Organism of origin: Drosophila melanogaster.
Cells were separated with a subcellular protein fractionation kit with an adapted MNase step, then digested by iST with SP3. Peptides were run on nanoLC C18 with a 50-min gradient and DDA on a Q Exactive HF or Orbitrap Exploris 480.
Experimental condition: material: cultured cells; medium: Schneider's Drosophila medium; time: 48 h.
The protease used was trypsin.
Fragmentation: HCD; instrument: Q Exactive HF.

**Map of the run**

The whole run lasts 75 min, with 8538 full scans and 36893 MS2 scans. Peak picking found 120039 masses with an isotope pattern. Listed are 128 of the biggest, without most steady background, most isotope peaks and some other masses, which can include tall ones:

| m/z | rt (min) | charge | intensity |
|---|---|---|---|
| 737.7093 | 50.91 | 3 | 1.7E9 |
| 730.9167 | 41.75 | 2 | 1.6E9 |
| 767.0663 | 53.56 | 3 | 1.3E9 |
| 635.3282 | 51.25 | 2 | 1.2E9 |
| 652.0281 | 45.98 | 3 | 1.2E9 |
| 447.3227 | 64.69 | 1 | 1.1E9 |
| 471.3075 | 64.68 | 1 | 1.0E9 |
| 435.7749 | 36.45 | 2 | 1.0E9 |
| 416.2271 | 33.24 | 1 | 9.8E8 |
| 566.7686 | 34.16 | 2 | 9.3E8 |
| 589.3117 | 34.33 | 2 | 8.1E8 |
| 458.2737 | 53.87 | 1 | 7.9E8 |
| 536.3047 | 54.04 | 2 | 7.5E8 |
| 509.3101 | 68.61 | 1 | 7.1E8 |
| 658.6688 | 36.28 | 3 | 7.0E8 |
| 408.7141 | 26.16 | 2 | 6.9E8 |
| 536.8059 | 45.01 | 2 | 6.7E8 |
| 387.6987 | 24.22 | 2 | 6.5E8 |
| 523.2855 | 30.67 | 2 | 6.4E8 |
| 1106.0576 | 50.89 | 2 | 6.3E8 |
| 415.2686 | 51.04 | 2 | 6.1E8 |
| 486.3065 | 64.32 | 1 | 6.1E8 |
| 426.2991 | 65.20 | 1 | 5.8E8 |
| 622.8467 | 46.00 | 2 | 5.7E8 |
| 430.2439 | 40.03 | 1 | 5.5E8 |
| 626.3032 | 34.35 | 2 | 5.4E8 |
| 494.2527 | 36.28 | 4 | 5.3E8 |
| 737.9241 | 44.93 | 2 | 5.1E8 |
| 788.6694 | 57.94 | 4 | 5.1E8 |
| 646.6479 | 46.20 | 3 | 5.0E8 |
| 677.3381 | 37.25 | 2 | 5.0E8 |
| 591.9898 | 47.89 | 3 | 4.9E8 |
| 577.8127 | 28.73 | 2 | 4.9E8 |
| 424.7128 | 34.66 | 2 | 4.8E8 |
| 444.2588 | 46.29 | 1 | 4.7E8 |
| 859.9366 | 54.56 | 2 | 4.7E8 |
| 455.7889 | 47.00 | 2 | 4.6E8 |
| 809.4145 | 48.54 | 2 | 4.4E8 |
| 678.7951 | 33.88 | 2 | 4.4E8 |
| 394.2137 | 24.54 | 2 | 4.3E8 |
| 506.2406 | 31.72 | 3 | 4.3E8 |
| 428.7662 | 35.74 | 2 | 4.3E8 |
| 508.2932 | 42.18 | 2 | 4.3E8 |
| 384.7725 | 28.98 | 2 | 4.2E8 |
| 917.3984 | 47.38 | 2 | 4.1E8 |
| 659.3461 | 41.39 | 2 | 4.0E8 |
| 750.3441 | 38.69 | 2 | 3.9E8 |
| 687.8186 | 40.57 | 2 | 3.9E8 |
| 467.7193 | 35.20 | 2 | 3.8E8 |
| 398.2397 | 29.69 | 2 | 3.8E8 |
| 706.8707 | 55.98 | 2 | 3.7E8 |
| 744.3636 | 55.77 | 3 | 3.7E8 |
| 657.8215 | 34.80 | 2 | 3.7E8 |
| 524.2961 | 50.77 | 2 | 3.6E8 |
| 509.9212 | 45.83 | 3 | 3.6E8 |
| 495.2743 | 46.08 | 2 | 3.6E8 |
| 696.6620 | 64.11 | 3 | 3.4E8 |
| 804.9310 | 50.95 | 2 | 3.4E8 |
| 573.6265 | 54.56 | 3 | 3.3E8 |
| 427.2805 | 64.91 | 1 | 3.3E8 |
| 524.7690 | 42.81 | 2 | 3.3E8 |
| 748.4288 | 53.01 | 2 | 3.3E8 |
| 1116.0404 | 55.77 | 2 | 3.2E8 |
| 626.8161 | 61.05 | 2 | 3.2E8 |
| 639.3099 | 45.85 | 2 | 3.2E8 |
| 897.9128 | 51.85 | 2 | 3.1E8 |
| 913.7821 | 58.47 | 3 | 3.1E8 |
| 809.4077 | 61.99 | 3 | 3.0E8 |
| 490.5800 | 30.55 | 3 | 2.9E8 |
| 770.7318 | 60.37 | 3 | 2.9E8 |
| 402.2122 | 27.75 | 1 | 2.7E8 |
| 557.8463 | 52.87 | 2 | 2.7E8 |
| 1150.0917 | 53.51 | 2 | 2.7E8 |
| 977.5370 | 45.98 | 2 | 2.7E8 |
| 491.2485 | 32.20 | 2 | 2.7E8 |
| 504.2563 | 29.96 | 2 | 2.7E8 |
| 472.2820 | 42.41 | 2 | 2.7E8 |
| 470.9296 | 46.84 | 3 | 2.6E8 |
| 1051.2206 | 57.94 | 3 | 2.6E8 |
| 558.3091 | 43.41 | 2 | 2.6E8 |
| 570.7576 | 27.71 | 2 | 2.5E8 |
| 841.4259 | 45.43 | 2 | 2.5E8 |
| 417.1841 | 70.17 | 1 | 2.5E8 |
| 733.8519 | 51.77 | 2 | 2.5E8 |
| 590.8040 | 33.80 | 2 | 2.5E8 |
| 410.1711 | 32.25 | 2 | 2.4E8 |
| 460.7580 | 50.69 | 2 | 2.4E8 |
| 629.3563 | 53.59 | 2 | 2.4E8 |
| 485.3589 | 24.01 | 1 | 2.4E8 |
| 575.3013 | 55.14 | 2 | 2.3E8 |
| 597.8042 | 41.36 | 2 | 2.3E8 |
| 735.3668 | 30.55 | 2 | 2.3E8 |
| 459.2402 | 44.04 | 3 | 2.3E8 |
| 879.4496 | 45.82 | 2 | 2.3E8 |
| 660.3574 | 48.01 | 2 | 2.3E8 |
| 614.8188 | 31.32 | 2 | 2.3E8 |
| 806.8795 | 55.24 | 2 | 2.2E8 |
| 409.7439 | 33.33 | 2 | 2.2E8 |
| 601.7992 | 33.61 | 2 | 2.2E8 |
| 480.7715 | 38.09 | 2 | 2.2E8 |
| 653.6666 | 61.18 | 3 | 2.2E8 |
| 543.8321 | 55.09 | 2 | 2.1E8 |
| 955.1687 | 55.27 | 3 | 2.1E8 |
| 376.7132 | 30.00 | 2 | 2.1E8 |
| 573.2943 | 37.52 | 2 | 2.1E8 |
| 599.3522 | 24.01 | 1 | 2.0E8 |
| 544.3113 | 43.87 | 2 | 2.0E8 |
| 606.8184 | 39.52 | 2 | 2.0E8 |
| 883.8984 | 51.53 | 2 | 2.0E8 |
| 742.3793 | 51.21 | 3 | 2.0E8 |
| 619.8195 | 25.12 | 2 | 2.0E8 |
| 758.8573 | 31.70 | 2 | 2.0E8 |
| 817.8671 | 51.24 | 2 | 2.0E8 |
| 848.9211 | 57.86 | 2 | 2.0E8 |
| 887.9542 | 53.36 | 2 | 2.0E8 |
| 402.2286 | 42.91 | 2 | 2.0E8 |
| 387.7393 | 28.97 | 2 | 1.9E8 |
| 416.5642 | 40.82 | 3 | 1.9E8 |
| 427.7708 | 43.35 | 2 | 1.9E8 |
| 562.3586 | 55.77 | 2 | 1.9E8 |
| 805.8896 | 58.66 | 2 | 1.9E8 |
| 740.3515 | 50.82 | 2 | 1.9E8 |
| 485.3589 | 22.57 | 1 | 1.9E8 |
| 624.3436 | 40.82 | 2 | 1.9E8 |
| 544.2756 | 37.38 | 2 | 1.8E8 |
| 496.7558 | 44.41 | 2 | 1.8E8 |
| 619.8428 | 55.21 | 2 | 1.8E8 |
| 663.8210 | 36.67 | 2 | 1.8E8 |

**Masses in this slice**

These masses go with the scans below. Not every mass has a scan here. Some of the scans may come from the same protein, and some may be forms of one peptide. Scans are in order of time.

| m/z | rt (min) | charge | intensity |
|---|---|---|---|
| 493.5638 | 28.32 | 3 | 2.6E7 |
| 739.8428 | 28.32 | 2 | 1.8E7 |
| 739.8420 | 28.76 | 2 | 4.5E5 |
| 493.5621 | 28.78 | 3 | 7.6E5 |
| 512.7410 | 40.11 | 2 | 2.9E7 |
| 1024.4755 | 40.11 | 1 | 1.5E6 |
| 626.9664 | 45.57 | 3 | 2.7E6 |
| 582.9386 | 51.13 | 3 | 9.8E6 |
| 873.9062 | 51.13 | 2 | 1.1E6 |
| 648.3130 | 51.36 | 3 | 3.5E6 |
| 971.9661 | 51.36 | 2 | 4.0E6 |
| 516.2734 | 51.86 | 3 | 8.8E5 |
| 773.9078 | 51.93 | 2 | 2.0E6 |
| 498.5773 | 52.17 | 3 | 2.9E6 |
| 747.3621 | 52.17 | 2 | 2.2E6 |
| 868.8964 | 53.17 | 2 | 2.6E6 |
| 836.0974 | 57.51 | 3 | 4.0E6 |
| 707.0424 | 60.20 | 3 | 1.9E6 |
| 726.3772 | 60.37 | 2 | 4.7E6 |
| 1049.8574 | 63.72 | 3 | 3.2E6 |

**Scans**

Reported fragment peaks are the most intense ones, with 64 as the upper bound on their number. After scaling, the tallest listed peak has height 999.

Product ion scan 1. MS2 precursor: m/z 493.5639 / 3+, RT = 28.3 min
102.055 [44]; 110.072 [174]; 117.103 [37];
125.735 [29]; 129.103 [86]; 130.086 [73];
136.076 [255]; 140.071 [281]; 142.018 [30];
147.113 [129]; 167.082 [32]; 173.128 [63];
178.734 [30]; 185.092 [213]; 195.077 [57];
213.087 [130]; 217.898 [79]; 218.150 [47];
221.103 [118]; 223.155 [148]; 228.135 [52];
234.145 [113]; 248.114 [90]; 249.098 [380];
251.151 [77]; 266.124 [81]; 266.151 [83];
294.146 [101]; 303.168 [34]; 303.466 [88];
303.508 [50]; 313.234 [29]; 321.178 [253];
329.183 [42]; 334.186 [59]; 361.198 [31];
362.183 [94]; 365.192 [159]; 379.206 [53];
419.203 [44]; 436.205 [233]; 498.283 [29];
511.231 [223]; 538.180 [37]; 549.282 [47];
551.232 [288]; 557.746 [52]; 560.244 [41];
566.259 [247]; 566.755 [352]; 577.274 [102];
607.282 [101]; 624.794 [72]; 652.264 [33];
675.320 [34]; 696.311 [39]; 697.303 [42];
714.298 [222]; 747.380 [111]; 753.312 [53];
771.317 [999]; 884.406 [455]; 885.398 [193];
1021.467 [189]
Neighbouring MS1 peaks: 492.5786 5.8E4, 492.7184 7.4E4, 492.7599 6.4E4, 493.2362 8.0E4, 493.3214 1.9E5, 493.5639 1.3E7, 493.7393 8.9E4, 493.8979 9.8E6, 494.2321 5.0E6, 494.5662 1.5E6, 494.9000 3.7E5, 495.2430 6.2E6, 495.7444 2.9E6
Assignment: ETVQHIGYDDSSK (99%)
Source protein: S-adenosylmethionine synthase (Sams, P40320)
Fragment assignments: 102.06 a1, 110.07 imm(H), 129.10 y1-H2O, 130.09 y1-NH3, 136.08 imm(Y), 147.11 y1, 213.09 b2-H2O, 223.16 int(HI-CO), 228.14 int(VQ), 234.15 y2, 251.15 int(HI), 266.12 int(QH), 303.17 y3-H2O, 321.18 y3, 329.18 int(TVQ), 365.19 int(VQH), 436.21 y4, 511.23 y9++, 551.23 y5, 566.26 y10-H2O++, 566.76 y10-NH3++, 577.27 b5-H2O, 624.79 y11++, 675.32 y12++, 714.30 y6, 747.38 b7-H2O, 753.31 y7-H2O, 771.32 y7, 884.41 y8, 1021.47 y9

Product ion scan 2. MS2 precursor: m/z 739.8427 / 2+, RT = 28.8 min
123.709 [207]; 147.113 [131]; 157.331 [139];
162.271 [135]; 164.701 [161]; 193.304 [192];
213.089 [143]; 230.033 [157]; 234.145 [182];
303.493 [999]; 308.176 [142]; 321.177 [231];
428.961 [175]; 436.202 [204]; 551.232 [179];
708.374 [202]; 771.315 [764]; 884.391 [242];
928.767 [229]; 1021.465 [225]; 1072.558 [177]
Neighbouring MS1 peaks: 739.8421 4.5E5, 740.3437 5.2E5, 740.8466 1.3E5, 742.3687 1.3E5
The same neutral mass as scan 1, at another charge and at about the same time. Shared peaks include that scan's y1, y2, y3, y4, y5, y7, y8 and y9.
Assignment: ETVQHIGYDDSSK (99%)
Source protein: S-adenosylmethionine synthase (Sams, P40320)
Fragment assignments: 147.11 y1, 213.09 b2-H2O, 234.15 y2, 321.18 y3, 436.20 y4, 551.23 y5, 708.37 b6, 771.32 y7, 884.39 y8, 1021.47 y9

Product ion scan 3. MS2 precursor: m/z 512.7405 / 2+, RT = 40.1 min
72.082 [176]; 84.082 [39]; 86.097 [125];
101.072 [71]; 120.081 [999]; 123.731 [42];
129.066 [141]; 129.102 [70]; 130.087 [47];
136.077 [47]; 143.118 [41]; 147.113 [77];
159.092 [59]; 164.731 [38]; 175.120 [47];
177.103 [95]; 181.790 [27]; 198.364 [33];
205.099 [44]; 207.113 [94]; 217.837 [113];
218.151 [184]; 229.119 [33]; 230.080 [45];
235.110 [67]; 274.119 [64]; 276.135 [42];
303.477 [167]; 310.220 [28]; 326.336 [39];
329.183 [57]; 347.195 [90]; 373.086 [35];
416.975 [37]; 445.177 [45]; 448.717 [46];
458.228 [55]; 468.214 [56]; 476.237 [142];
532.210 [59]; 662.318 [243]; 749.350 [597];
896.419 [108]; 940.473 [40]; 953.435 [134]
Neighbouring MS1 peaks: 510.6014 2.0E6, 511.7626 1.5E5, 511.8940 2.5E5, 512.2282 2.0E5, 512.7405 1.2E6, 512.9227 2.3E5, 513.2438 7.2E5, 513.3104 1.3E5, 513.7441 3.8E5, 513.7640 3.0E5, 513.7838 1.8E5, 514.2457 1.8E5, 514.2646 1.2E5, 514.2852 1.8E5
Assignment: AGFSWEEAK (99%)
Source protein: S-adenosylmethionine synthase (Sams, P40320)
Fragment assignments: 84.08 imm(K-NH3), 101.07 a2, 120.08 imm(F), 129.07 b2, 129.10 y1-H2O, 130.09 y1-NH3, 147.11 y1, 159.09 imm(W), 177.10 int(GF-CO), 205.10 int(GF), 207.11 int(FS-CO), 218.15 y2, 235.11 int(FS), 274.12 int(SW), 276.14 b3, 329.18 y3-H2O, 347.20 y3, 445.18 int(WEE), 448.72 y7++, 458.23 y4-H2O, 468.21 y8-H2O++, 476.24 y4, 662.32 y5, 749.35 y6, 896.42 y7, 953.44 y8

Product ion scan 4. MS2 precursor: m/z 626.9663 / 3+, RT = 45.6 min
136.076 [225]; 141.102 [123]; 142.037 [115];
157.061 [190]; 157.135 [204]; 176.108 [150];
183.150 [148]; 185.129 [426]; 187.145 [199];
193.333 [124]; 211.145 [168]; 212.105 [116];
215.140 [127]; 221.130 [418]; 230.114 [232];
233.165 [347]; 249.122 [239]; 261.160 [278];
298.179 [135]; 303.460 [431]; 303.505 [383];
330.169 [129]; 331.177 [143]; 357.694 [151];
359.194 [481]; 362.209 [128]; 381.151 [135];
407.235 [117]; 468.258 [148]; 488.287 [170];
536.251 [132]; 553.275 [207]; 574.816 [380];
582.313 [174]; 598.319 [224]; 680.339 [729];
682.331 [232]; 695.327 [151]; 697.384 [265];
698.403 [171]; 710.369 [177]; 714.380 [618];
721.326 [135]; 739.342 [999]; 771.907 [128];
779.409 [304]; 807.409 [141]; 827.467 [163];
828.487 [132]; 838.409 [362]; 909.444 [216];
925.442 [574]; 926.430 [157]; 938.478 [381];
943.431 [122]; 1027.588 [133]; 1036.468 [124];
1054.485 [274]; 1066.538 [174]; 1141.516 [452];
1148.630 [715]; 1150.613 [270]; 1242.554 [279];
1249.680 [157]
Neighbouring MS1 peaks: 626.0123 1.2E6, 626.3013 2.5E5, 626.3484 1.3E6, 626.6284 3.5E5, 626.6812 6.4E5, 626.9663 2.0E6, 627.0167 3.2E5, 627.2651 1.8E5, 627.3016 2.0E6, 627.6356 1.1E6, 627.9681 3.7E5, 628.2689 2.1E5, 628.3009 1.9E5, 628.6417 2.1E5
Assignment: GATFLFTSESVGEGHPDK (99%)
Source protein: S-adenosylmethionine synthase (Sams, P40320)
Fragment assignments: 212.11 b3-H2O, 230.11 b3, 359.19 y3, 362.21 int(TFL), 381.15 int(GEGH), 536.25 y5-NH3, 553.28 y5, 695.33 y13++, 721.33 y7-H2O, 739.34 y7, 807.41 b8-H2O, 838.41 y8, 925.44 y9, 1036.47 y10-H2O, 1054.49 y10, 1141.52 y11, 1242.55 y12

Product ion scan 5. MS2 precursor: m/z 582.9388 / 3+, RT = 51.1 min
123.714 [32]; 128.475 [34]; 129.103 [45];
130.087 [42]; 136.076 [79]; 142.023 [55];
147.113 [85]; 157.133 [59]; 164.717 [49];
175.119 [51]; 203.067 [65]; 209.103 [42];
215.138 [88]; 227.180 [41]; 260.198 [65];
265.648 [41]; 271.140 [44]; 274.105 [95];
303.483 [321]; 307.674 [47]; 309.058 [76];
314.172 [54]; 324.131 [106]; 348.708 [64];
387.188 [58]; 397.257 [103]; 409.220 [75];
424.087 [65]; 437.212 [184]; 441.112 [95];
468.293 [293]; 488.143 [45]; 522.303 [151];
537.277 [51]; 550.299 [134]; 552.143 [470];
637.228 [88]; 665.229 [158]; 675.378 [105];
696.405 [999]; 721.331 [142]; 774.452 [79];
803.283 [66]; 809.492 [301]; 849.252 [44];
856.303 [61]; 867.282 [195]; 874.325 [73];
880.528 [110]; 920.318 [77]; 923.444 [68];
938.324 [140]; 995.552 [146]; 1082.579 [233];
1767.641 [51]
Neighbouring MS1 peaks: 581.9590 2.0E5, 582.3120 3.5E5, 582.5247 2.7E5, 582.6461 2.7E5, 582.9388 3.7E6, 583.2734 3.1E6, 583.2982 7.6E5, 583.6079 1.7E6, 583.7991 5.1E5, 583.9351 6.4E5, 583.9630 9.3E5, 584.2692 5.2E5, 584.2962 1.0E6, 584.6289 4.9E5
Assignment: M[+15.9949]C[+58.0055]DQISDAILDAHLK (90%)
Source protein: S-adenosylmethionine synthase (Sams, P40320)
Fragment assignments: 129.10 y1-H2O, 130.09 y1-NH3, 147.11 y1, 203.07 int(SD), 209.10 int(AH), 260.20 y2, 274.11 int(SDA), 309.06 b2, 324.13 int(DAH), 348.71 y6++, 387.19 int(ISDA), 397.26 y3, 424.09 b3, 468.29 y4, 488.14 b4-CH4SO, 552.14 b4, 665.23 b5, 696.41 y6, 809.49 y7, 867.28 b7, 874.33 b8-CH4SO, 880.53 y8, 920.32 b8-H2O, 938.32 b8, 995.55 y9, 1082.58 y10

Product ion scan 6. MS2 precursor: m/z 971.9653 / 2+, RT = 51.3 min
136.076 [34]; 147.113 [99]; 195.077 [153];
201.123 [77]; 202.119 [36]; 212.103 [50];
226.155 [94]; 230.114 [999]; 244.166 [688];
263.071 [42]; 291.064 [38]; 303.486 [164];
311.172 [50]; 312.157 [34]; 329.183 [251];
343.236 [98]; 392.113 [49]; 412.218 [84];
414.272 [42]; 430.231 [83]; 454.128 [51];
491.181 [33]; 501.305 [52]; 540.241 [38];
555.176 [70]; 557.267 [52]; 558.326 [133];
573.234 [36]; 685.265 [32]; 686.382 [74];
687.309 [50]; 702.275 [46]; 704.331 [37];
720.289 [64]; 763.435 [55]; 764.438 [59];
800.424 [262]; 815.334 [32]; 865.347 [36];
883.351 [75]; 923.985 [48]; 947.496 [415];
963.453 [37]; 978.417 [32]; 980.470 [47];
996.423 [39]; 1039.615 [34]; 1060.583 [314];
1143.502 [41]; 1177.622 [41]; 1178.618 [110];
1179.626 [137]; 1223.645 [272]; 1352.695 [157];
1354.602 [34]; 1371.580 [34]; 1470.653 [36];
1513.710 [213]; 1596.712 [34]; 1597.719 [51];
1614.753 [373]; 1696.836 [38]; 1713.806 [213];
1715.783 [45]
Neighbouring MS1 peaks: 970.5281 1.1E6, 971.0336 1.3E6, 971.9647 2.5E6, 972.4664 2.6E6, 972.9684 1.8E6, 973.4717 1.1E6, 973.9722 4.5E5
Assignment: TQVTC[+58.0055]EYLFNQGSAVPK (90%)
Source protein: S-adenosylmethionine synthase (Sams, P40320)
Fragment assignments: 136.08 imm(Y), 147.11 y1, 201.12 int(VT), 202.12 a2, 212.10 b2-H2O, 226.16 y2-H2O, 230.11 b2, 244.17 y2, 263.07 int(TC[+58.0055]), 291.06 int(C[+58.0055]E), 311.17 b3-H2O, 312.16 b3-NH3, 329.18 b3, 343.24 y3, 392.11 int(TC[+58.0055]E), 412.22 b4-H2O, 414.27 y4, 430.23 b4, 454.13 int(C[+58.0055]EY), 491.18 int(VTC[+58.0055]E), 501.31 y5, 555.18 int(TC[+58.0055]EY), 558.33 y6, 573.23 b5-H2O, 686.38 y7, 702.28 b6-H2O, 720.29 b6, 800.42 y8, 865.35 b7-H2O, 883.35 b7, 947.50 y9, 963.45 parent-NH3++, 978.42 b8-H2O, 1060.58 y10, 1143.50 b9, 1223.65 y11, 1352.70 y12, 1513.71 y13, 1597.72 y14-NH3, 1614.75 y14, 1713.81 y15

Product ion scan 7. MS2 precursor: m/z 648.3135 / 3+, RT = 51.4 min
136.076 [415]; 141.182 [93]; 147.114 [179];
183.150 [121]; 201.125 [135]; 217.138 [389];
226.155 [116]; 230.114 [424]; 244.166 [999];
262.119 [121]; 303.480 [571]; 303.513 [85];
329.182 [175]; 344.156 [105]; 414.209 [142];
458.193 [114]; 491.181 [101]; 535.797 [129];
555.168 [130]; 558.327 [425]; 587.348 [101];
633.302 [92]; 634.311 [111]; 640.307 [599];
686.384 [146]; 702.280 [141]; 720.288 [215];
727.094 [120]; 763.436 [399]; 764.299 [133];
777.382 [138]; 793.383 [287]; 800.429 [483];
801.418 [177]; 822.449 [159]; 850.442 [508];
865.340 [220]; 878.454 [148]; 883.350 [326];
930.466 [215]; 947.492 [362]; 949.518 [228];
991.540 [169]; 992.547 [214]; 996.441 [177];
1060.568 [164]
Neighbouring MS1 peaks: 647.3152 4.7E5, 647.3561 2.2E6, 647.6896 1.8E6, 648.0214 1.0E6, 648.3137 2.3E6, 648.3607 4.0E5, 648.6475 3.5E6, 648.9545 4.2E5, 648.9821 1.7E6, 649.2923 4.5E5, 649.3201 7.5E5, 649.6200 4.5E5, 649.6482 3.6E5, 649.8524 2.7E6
The same neutral mass as scan 6, in a different charge state and at about the same time. Shared peaks include that scan's b7, y1, y2, y6, y7, y8, y9 and y10.
Assignment: TQVTC[+58.0055]EYLFNQGSAVPK (90%)
Source protein: S-adenosylmethionine synthase (Sams, P40320)
Fragment assignments: 136.08 imm(Y), 147.11 y1, 201.13 int(VT), 226.16 y2-H2O, 230.11 b2, 244.17 y2, 262.12 int(FN), 329.18 b3, 344.16 int(QGSA), 491.18 int(VTC[+58.0055]E), 558.33 y6, 686.38 y7, 702.28 b6-H2O, 720.29 b6, 800.43 y8, 865.34 b7-H2O, 883.35 b7, 930.47 y9-NH3, 947.49 y9, 996.44 b8, 1060.57 y10

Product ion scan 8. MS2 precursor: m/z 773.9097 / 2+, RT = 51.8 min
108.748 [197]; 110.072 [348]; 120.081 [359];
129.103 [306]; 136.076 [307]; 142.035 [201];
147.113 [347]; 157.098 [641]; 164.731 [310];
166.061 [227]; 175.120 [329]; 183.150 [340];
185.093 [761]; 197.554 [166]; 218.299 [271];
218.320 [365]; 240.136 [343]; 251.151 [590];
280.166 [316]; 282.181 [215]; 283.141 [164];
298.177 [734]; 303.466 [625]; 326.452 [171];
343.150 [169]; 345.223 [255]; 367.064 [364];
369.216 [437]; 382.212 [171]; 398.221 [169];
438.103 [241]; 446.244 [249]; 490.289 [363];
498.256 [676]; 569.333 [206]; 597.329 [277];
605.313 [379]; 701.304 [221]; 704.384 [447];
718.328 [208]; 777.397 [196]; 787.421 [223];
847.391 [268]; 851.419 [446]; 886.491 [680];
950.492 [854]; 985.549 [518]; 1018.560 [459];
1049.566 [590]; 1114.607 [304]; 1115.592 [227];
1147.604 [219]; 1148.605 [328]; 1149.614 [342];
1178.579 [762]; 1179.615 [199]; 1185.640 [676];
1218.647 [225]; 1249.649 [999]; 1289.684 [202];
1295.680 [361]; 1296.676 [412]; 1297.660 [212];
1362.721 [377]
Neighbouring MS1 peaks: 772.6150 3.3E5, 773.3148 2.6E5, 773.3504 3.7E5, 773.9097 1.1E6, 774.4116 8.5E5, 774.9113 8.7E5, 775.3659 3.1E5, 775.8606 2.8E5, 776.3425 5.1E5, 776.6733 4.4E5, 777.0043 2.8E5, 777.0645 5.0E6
Assignment: SPIAEVVM(ox)VDTLEK (99%)
Source protein: Low molecular weight phosphotyrosine protein phosphatase 1 (primo-1, P82890)
Fragment assignments: 129.10 y1-H2O, 147.11 y1, 157.10 a2, 185.09 b2, 280.17 b3-H2O, 282.18 int(PIA), 298.18 b3, 369.22 b4, 490.29 y4, 498.26 b5, 569.33 a6, 597.33 b6, 605.31 y5, 704.38 y6, 787.42 y7-CH4SO, 851.42 y7, 886.49 y8-CH4SO, 950.49 y8, 1049.57 y9, 1114.61 y10-CH4SO, 1178.58 y10, 1185.64 y11-CH4SO, 1249.65 y11, 1362.72 y12

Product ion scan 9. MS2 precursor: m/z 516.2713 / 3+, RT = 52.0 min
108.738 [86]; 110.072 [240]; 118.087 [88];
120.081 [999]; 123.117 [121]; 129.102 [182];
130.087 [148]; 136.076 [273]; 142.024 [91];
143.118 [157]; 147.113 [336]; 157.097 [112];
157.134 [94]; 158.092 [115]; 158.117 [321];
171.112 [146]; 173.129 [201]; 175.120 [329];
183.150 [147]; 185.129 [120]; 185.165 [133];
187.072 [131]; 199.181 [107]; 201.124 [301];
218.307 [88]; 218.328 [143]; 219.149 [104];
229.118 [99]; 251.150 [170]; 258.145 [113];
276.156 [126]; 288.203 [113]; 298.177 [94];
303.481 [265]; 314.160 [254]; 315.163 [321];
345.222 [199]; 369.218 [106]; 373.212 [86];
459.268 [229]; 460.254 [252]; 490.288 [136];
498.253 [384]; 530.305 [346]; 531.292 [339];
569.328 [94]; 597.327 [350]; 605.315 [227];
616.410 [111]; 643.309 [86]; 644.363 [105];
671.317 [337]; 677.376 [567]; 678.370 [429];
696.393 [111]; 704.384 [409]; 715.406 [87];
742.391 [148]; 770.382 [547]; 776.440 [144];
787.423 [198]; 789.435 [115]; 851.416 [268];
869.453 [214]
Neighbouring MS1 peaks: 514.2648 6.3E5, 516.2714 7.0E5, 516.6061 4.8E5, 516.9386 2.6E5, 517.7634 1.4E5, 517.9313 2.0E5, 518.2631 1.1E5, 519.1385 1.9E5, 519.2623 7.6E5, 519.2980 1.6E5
The same neutral mass as scan 8, at another charge and at about the same time. Shared peaks include that scan's b4, b5, b6, y1, y4, y5, y6 and y7.
Assignment: SPIAEVVM(ox)VDTLEK (99%)
Source protein: Low molecular weight phosphotyrosine protein phosphatase 1 (primo-1, P82890)
Fragment assignments: 129.10 y1-H2O, 130.09 y1-NH3, 147.11 y1, 157.10 a2, 258.15 y2-H2O, 276.16 y2, 298.18 b3, 369.22 b4, 490.29 y4, 498.25 b5, 569.33 a6, 597.33 b6, 605.32 y5, 696.39 b7, 704.38 y6, 787.42 y7-CH4SO, 851.42 y7

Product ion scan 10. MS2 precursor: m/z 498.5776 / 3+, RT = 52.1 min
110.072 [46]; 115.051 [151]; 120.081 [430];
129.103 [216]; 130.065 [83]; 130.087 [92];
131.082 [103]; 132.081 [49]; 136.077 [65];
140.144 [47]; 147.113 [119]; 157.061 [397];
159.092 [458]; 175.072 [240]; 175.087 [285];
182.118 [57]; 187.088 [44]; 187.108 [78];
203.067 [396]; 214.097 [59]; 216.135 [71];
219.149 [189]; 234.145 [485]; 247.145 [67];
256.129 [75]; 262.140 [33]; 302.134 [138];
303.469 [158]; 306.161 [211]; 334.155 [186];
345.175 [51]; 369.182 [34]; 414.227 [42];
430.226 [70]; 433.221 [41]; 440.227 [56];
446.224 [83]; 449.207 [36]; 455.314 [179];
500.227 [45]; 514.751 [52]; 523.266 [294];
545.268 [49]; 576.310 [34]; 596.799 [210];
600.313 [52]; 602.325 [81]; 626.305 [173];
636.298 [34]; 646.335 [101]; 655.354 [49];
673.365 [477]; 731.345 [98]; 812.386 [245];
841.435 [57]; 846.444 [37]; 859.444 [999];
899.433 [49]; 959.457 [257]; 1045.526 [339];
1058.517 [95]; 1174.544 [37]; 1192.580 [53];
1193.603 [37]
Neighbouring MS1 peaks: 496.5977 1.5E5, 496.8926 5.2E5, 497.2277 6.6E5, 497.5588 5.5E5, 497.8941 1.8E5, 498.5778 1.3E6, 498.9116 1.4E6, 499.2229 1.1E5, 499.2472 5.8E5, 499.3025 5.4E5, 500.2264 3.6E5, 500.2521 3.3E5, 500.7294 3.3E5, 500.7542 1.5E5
Assignment: SDVFWWARPDSK (99%)
Source protein: S-adenosylmethionine synthase (Sams, P40320)
Fragment assignments: 120.08 imm(F), 129.10 y1-H2O, 130.09 y1-NH3, 147.11 y1, 159.09 imm(W), 175.07 a2, 175.09 y3++, 203.07 b2, 216.14 y2-H2O, 219.15 int(VF-CO), 234.15 y2, 247.15 int(VF), 302.13 b3, 306.16 int(FW-CO), 334.16 int(FW), 414.23 int(WAR), 430.23 y7++, 433.22 int(VFW), 440.23 int(ARPD), 446.22 y4, 449.21 b4, 514.75 y8-NH3++, 523.27 y8++, 596.80 y9++, 602.33 y5, 646.34 y10++, 655.35 y6-H2O, 673.37 y6, 841.44 y7-H2O, 859.44 y7, 1045.53 y8, 1192.58 y9

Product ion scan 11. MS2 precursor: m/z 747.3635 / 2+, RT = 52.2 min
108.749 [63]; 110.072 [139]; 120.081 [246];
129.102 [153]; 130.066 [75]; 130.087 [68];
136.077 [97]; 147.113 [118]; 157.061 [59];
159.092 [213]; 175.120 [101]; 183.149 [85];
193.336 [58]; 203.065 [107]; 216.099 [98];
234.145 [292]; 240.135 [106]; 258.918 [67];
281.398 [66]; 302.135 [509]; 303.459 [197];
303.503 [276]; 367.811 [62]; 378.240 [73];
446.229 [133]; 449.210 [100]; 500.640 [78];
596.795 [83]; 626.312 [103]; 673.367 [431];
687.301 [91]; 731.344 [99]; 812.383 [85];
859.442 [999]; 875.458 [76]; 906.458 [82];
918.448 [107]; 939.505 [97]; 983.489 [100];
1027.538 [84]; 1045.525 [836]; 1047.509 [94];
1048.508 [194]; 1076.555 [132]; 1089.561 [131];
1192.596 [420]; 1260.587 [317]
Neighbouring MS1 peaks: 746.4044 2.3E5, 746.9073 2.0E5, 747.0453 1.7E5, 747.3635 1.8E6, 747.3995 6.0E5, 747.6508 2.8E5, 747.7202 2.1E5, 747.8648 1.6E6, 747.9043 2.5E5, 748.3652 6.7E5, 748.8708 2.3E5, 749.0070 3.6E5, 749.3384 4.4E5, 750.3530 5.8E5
Same neutral mass as scan 10, at another charge and at about the same time. The peaks in common include that scan's y1, y2, y4, y6, y7, y8, y9 and y9++.
Assignment: SDVFWWARPDSK (99%)
Source protein: S-adenosylmethionine synthase (Sams, P40320)
Fragment assignments: 120.08 imm(F), 129.10 y1-H2O, 130.09 y1-NH3, 147.11 y1, 159.09 imm(W), 203.07 b2, 234.15 y2, 302.14 b3, 446.23 y4, 449.21 b4, 596.80 y9++, 673.37 y6, 859.44 y7, 1045.53 y8, 1048.51 b8, 1192.60 y9, 1260.59 b10

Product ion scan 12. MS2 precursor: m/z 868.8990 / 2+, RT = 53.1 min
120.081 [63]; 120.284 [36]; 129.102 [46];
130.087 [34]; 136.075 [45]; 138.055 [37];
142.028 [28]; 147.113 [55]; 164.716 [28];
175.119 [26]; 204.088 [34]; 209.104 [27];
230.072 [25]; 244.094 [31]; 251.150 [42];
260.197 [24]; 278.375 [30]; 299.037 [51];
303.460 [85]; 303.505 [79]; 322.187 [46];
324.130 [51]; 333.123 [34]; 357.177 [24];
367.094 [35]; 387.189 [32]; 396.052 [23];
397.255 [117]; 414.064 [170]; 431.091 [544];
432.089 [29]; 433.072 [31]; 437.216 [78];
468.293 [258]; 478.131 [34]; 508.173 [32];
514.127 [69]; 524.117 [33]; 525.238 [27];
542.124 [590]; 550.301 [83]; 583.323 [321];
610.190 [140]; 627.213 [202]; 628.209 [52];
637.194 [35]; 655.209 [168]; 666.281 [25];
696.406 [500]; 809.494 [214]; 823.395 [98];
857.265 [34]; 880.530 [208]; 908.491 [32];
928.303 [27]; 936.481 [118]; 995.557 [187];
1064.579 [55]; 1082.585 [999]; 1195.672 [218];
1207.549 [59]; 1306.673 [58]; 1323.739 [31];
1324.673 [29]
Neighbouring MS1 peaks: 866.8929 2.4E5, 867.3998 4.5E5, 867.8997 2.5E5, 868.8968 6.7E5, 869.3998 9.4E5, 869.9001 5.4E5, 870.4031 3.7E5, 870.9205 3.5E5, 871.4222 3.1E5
Assignment: M[+15.9949]C[+47.9847]DQISDAILDAHLK (40%)
Source protein: S-adenosylmethionine synthase (Sams, P40320), if the peptide is right
Fragment assignments: 129.10 y1-H2O, 130.09 y1-NH3, 147.11 y1, 209.10 int(AH), 244.09 int(DQ), 251.15 int(HL), 260.20 y2, 299.04 b2, 322.19 int(AHL), 324.13 int(DAH), 357.18 int(DQI), 387.19 int(ISDA), 396.05 b3-H2O, 397.26 y3, 414.06 b3, 437.22 int(LDAH), 468.29 y4, 508.17 int(C[+47.9847]DQI), 514.13 a4, 524.12 b4-H2O, 542.12 b4, 583.32 y5, 627.21 a5, 637.19 b5-H2O, 655.21 b5, 696.41 y6, 809.49 y7, 857.27 b7, 880.53 y8, 928.30 b8, 995.56 y9, 1064.58 y10-H2O, 1082.59 y10, 1195.67 y11, 1323.74 y12

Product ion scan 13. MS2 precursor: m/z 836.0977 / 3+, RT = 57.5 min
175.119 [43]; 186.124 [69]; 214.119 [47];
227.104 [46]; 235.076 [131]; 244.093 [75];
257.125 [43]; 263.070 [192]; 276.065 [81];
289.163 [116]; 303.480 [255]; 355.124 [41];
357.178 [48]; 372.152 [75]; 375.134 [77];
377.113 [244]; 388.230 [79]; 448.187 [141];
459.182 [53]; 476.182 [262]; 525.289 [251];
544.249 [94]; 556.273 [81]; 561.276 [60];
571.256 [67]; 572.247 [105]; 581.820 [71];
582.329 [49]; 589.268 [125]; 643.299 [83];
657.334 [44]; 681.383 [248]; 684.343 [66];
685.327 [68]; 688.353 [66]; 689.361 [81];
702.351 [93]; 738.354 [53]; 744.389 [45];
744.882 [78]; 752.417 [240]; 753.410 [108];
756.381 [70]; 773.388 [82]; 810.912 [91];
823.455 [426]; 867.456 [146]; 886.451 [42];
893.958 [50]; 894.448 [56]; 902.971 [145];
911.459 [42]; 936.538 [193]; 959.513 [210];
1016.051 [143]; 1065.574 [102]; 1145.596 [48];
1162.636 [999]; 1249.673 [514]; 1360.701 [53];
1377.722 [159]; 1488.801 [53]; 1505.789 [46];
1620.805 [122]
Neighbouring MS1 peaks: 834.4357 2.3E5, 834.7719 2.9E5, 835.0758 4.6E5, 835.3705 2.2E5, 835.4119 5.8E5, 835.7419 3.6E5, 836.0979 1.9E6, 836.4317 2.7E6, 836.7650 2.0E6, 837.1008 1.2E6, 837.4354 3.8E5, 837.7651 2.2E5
Assignment: TC[+58.0055]NVLLALDQQSPEIAAGVHVNR (90%)
Source protein: S-adenosylmethionine synthase (Sams, P40320)
Fragment assignments: 175.12 y1, 186.12 int(NV-CO), 214.12 int(NV), 227.10 int(PE), 235.08 a2, 244.09 int(DQ), 257.13 int(QQ), 263.07 b2, 276.07 int(C[+58.0055]N), 289.16 y2, 357.18 int(LDQ), 372.15 int(DQQ), 375.13 int(C[+58.0055]NV), 377.11 b3, 388.23 y3, 448.19 a4, 459.18 int(DQQS), 476.18 b4, 525.29 y4, 561.28 a5, 571.26 b5-H2O, 572.25 b5-NH3, 581.82 y11++, 589.27 b5, 681.38 y6, 684.34 b6-H2O, 685.33 b6-NH3, 689.36 y13++, 702.35 b6, 744.39 y14-H2O++, 744.88 y14-NH3++, 752.42 y7, 773.39 b7, 810.91 y15++, 823.46 y8, 867.46 y16++, 893.96 y17-H2O++, 894.45 y17-NH3++, 902.97 y17++, 936.54 y9, 959.51 y18++, 1016.05 y19++, 1065.57 y10, 1145.60 y11-NH3, 1162.64 y11, 1249.67 y12, 1360.70 y13-NH3, 1377.72 y13, 1505.79 y14, 1620.81 y15

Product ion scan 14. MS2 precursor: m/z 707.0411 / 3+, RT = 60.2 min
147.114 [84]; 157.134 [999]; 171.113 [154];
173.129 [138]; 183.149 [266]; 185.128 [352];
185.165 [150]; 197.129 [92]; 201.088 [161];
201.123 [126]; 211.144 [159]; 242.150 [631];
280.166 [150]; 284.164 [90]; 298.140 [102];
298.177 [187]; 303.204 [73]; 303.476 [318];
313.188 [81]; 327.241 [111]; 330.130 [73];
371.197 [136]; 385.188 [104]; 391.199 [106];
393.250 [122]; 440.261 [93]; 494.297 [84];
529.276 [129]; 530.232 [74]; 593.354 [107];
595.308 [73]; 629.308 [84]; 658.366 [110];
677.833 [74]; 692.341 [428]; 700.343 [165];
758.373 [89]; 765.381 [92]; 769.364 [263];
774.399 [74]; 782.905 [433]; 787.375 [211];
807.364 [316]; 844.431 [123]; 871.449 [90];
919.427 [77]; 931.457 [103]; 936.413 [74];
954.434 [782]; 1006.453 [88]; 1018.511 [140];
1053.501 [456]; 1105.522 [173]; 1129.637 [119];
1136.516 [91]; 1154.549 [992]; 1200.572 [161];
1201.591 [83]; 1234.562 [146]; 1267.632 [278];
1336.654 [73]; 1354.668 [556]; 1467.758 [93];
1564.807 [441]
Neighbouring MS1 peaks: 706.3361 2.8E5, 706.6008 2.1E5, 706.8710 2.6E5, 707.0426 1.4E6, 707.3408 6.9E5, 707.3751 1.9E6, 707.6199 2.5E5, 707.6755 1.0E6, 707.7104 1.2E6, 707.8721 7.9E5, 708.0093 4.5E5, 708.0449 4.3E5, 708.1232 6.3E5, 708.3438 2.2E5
Assignment: AIGLAEPLSITVFDYGTSHK (99%)
Source protein: S-adenosylmethionine synthase (Sams, P40320)
Fragment assignments: 147.11 y1, 157.13 a2, 171.11 int(IG), 173.13 int(LS-CO), 183.15 int(PL-CO), 185.13 b2, 201.09 int(AE), 201.12 int(LS), 211.14 int(PL), 242.15 b3, 280.17 int(PLS-H2O), 298.14 int(AEP), 298.18 int(PLS), 529.28 y5, 677.83 y12++, 692.34 y6, 774.40 y14-NH3++, 782.91 y14++, 807.36 y7, 936.41 y8-H2O, 954.43 y8, 1053.50 y9, 1154.55 y10, 1267.63 y11, 1336.65 y12-H2O, 1354.67 y12, 1467.76 y13, 1564.81 y14

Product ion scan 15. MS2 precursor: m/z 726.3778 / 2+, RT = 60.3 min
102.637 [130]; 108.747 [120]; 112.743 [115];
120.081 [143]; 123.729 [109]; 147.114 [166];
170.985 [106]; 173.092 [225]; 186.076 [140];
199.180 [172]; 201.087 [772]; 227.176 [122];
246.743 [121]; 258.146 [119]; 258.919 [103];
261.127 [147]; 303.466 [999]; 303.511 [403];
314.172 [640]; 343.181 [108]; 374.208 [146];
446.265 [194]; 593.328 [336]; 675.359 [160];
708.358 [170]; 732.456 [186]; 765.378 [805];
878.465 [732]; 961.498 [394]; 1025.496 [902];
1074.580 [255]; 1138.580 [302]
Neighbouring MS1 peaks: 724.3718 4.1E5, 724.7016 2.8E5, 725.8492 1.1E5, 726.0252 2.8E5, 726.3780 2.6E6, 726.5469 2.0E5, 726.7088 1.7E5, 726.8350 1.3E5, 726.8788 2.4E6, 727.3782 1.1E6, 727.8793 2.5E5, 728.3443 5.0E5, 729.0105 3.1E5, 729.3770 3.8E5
Assignment: AELLM(ox)LGDFGLEK (99%)
Source protein: Low molecular weight phosphotyrosine protein phosphatase 1 (primo-1, P82890)
Fragment assignments: 120.08 imm(F), 147.11 y1, 173.09 a2, 199.18 int(LL-CO), 201.09 b2, 227.18 int(LL), 258.15 y2-H2O, 261.13 int(LM(ox)), 314.17 b3, 446.27 y4, 593.33 y5, 708.36 y6, 765.38 y7, 878.47 y8, 961.50 y9-CH4SO, 1025.50 y9, 1074.58 y10-CH4SO, 1138.58 y10

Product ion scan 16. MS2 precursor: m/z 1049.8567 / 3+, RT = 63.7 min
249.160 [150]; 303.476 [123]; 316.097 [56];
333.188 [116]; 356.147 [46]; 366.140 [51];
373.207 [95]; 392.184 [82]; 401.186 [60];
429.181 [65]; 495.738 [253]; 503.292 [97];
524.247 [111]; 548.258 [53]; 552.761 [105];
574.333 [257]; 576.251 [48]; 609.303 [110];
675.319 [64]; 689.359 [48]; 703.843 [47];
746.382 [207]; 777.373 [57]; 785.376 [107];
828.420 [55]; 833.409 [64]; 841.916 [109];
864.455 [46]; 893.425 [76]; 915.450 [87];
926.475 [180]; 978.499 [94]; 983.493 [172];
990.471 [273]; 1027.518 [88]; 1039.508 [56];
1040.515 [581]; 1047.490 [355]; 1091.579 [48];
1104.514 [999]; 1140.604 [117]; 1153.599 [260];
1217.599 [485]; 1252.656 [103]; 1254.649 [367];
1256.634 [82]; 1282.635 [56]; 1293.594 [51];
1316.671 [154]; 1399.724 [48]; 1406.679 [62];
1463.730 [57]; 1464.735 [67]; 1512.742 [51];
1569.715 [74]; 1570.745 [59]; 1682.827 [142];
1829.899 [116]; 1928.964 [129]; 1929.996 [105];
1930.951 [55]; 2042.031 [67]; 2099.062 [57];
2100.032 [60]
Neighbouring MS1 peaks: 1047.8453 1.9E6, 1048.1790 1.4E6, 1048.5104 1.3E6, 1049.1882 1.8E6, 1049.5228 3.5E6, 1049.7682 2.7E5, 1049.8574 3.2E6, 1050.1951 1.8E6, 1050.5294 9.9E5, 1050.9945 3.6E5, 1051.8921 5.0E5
Assignment: YIDANTIVHINPC[+58.0055]GLFVIGGPM[+15.9949]GDAGLTGR selected as M+2 (90%)
Source protein: S-adenosylmethionine synthase (Sams, P40320)
Fragment assignments: 249.16 a2, 316.10 int(PC[+58.0055]G), 333.19 y3, 392.18 b3, 429.18 int(PC[+58.0055]GL), 495.74 y10++, 503.29 y5, 524.25 y11++, 552.76 y12++, 574.33 y6, 576.25 int(PC[+58.0055]GLF), 609.30 y13++, 675.32 int(PC[+58.0055]GLFV), 689.36 y7, 746.38 y8, 785.38 b14++, 833.41 b15-NH3++, 841.92 b15++, 893.43 y9, 915.45 b16++, 926.48 y10-CH4SO, 983.49 y11-CH4SO, 990.47 y10, 1027.52 b9, 1040.52 y12-CH4SO, 1047.49 y11, 1104.51 y12, 1140.60 b10, 1153.60 y13-CH4SO, 1217.60 y13, 1254.65 b11, 1316.67 y14, 1463.73 y15, 1464.74 y15 isotope, 1682.83 b15, 1829.90 b16, 1928.96 b17, 2042.03 b18, 2099.06 b19

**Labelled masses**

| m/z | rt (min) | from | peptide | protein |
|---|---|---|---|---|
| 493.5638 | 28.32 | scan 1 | ETVQHIGYDDSSK | Sams |
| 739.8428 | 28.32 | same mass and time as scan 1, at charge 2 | ETVQHIGYDDSSK | Sams |
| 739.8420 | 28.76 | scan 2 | ETVQHIGYDDSSK | Sams |
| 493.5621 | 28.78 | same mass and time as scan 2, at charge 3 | ETVQHIGYDDSSK | Sams |
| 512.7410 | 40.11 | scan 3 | AGFSWEEAK | Sams |
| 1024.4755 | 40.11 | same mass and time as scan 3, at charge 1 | AGFSWEEAK | Sams |
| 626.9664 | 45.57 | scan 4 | GATFLFTSESVGEGHPDK | Sams |
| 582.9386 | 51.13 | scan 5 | M[+15.9949]C[+58.0055]DQISDAILDAHLK | Sams |
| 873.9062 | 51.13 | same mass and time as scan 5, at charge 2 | M[+15.9949]C[+58.0055]DQISDAILDAHLK | Sams |
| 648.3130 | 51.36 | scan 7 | TQVTC[+58.0055]EYLFNQGSAVPK | Sams |
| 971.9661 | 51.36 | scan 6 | TQVTC[+58.0055]EYLFNQGSAVPK | Sams |
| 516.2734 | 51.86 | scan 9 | SPIAEVVM(ox)VDTLEK | primo-1 |
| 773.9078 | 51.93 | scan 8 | SPIAEVVM(ox)VDTLEK | primo-1 |
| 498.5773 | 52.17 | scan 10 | SDVFWWARPDSK | Sams |
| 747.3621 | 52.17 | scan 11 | SDVFWWARPDSK | Sams |
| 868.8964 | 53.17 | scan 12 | M[+15.9949]C[+47.9847]DQISDAILDAHLK (only a guess) | Sams, if the peptide is right |
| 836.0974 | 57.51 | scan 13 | TC[+58.0055]NVLLALDQQSPEIAAGVHVNR | Sams |
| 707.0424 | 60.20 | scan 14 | AIGLAEPLSITVFDYGTSHK | Sams |
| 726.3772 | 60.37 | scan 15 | AELLM(ox)LGDFGLEK | primo-1 |
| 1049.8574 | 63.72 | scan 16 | YIDANTIVHINPC[+58.0055]GLFVIGGPM[+15.9949]GDAGLTGR selected as M+2 | Sams |

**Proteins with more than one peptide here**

- Scans 1, 2, 3, 4, 5, 6, 7, 10, 11, 13, 14 and 16: 9 peptides of S-adenosylmethionine synthase (Sams, P40320). These scans cover residues 26-58, 96-108, 114-136, 181-209, 246-275, 332-351 and 394-402 of its 408 residues. Scan 12 may belong here too.
- Scans 8, 9 and 15: 2 peptides of Low molecular weight phosphotyrosine protein phosphatase 1 (primo-1, P82890). These scans cover residues 16-29 and 105-117 of its 155 residues.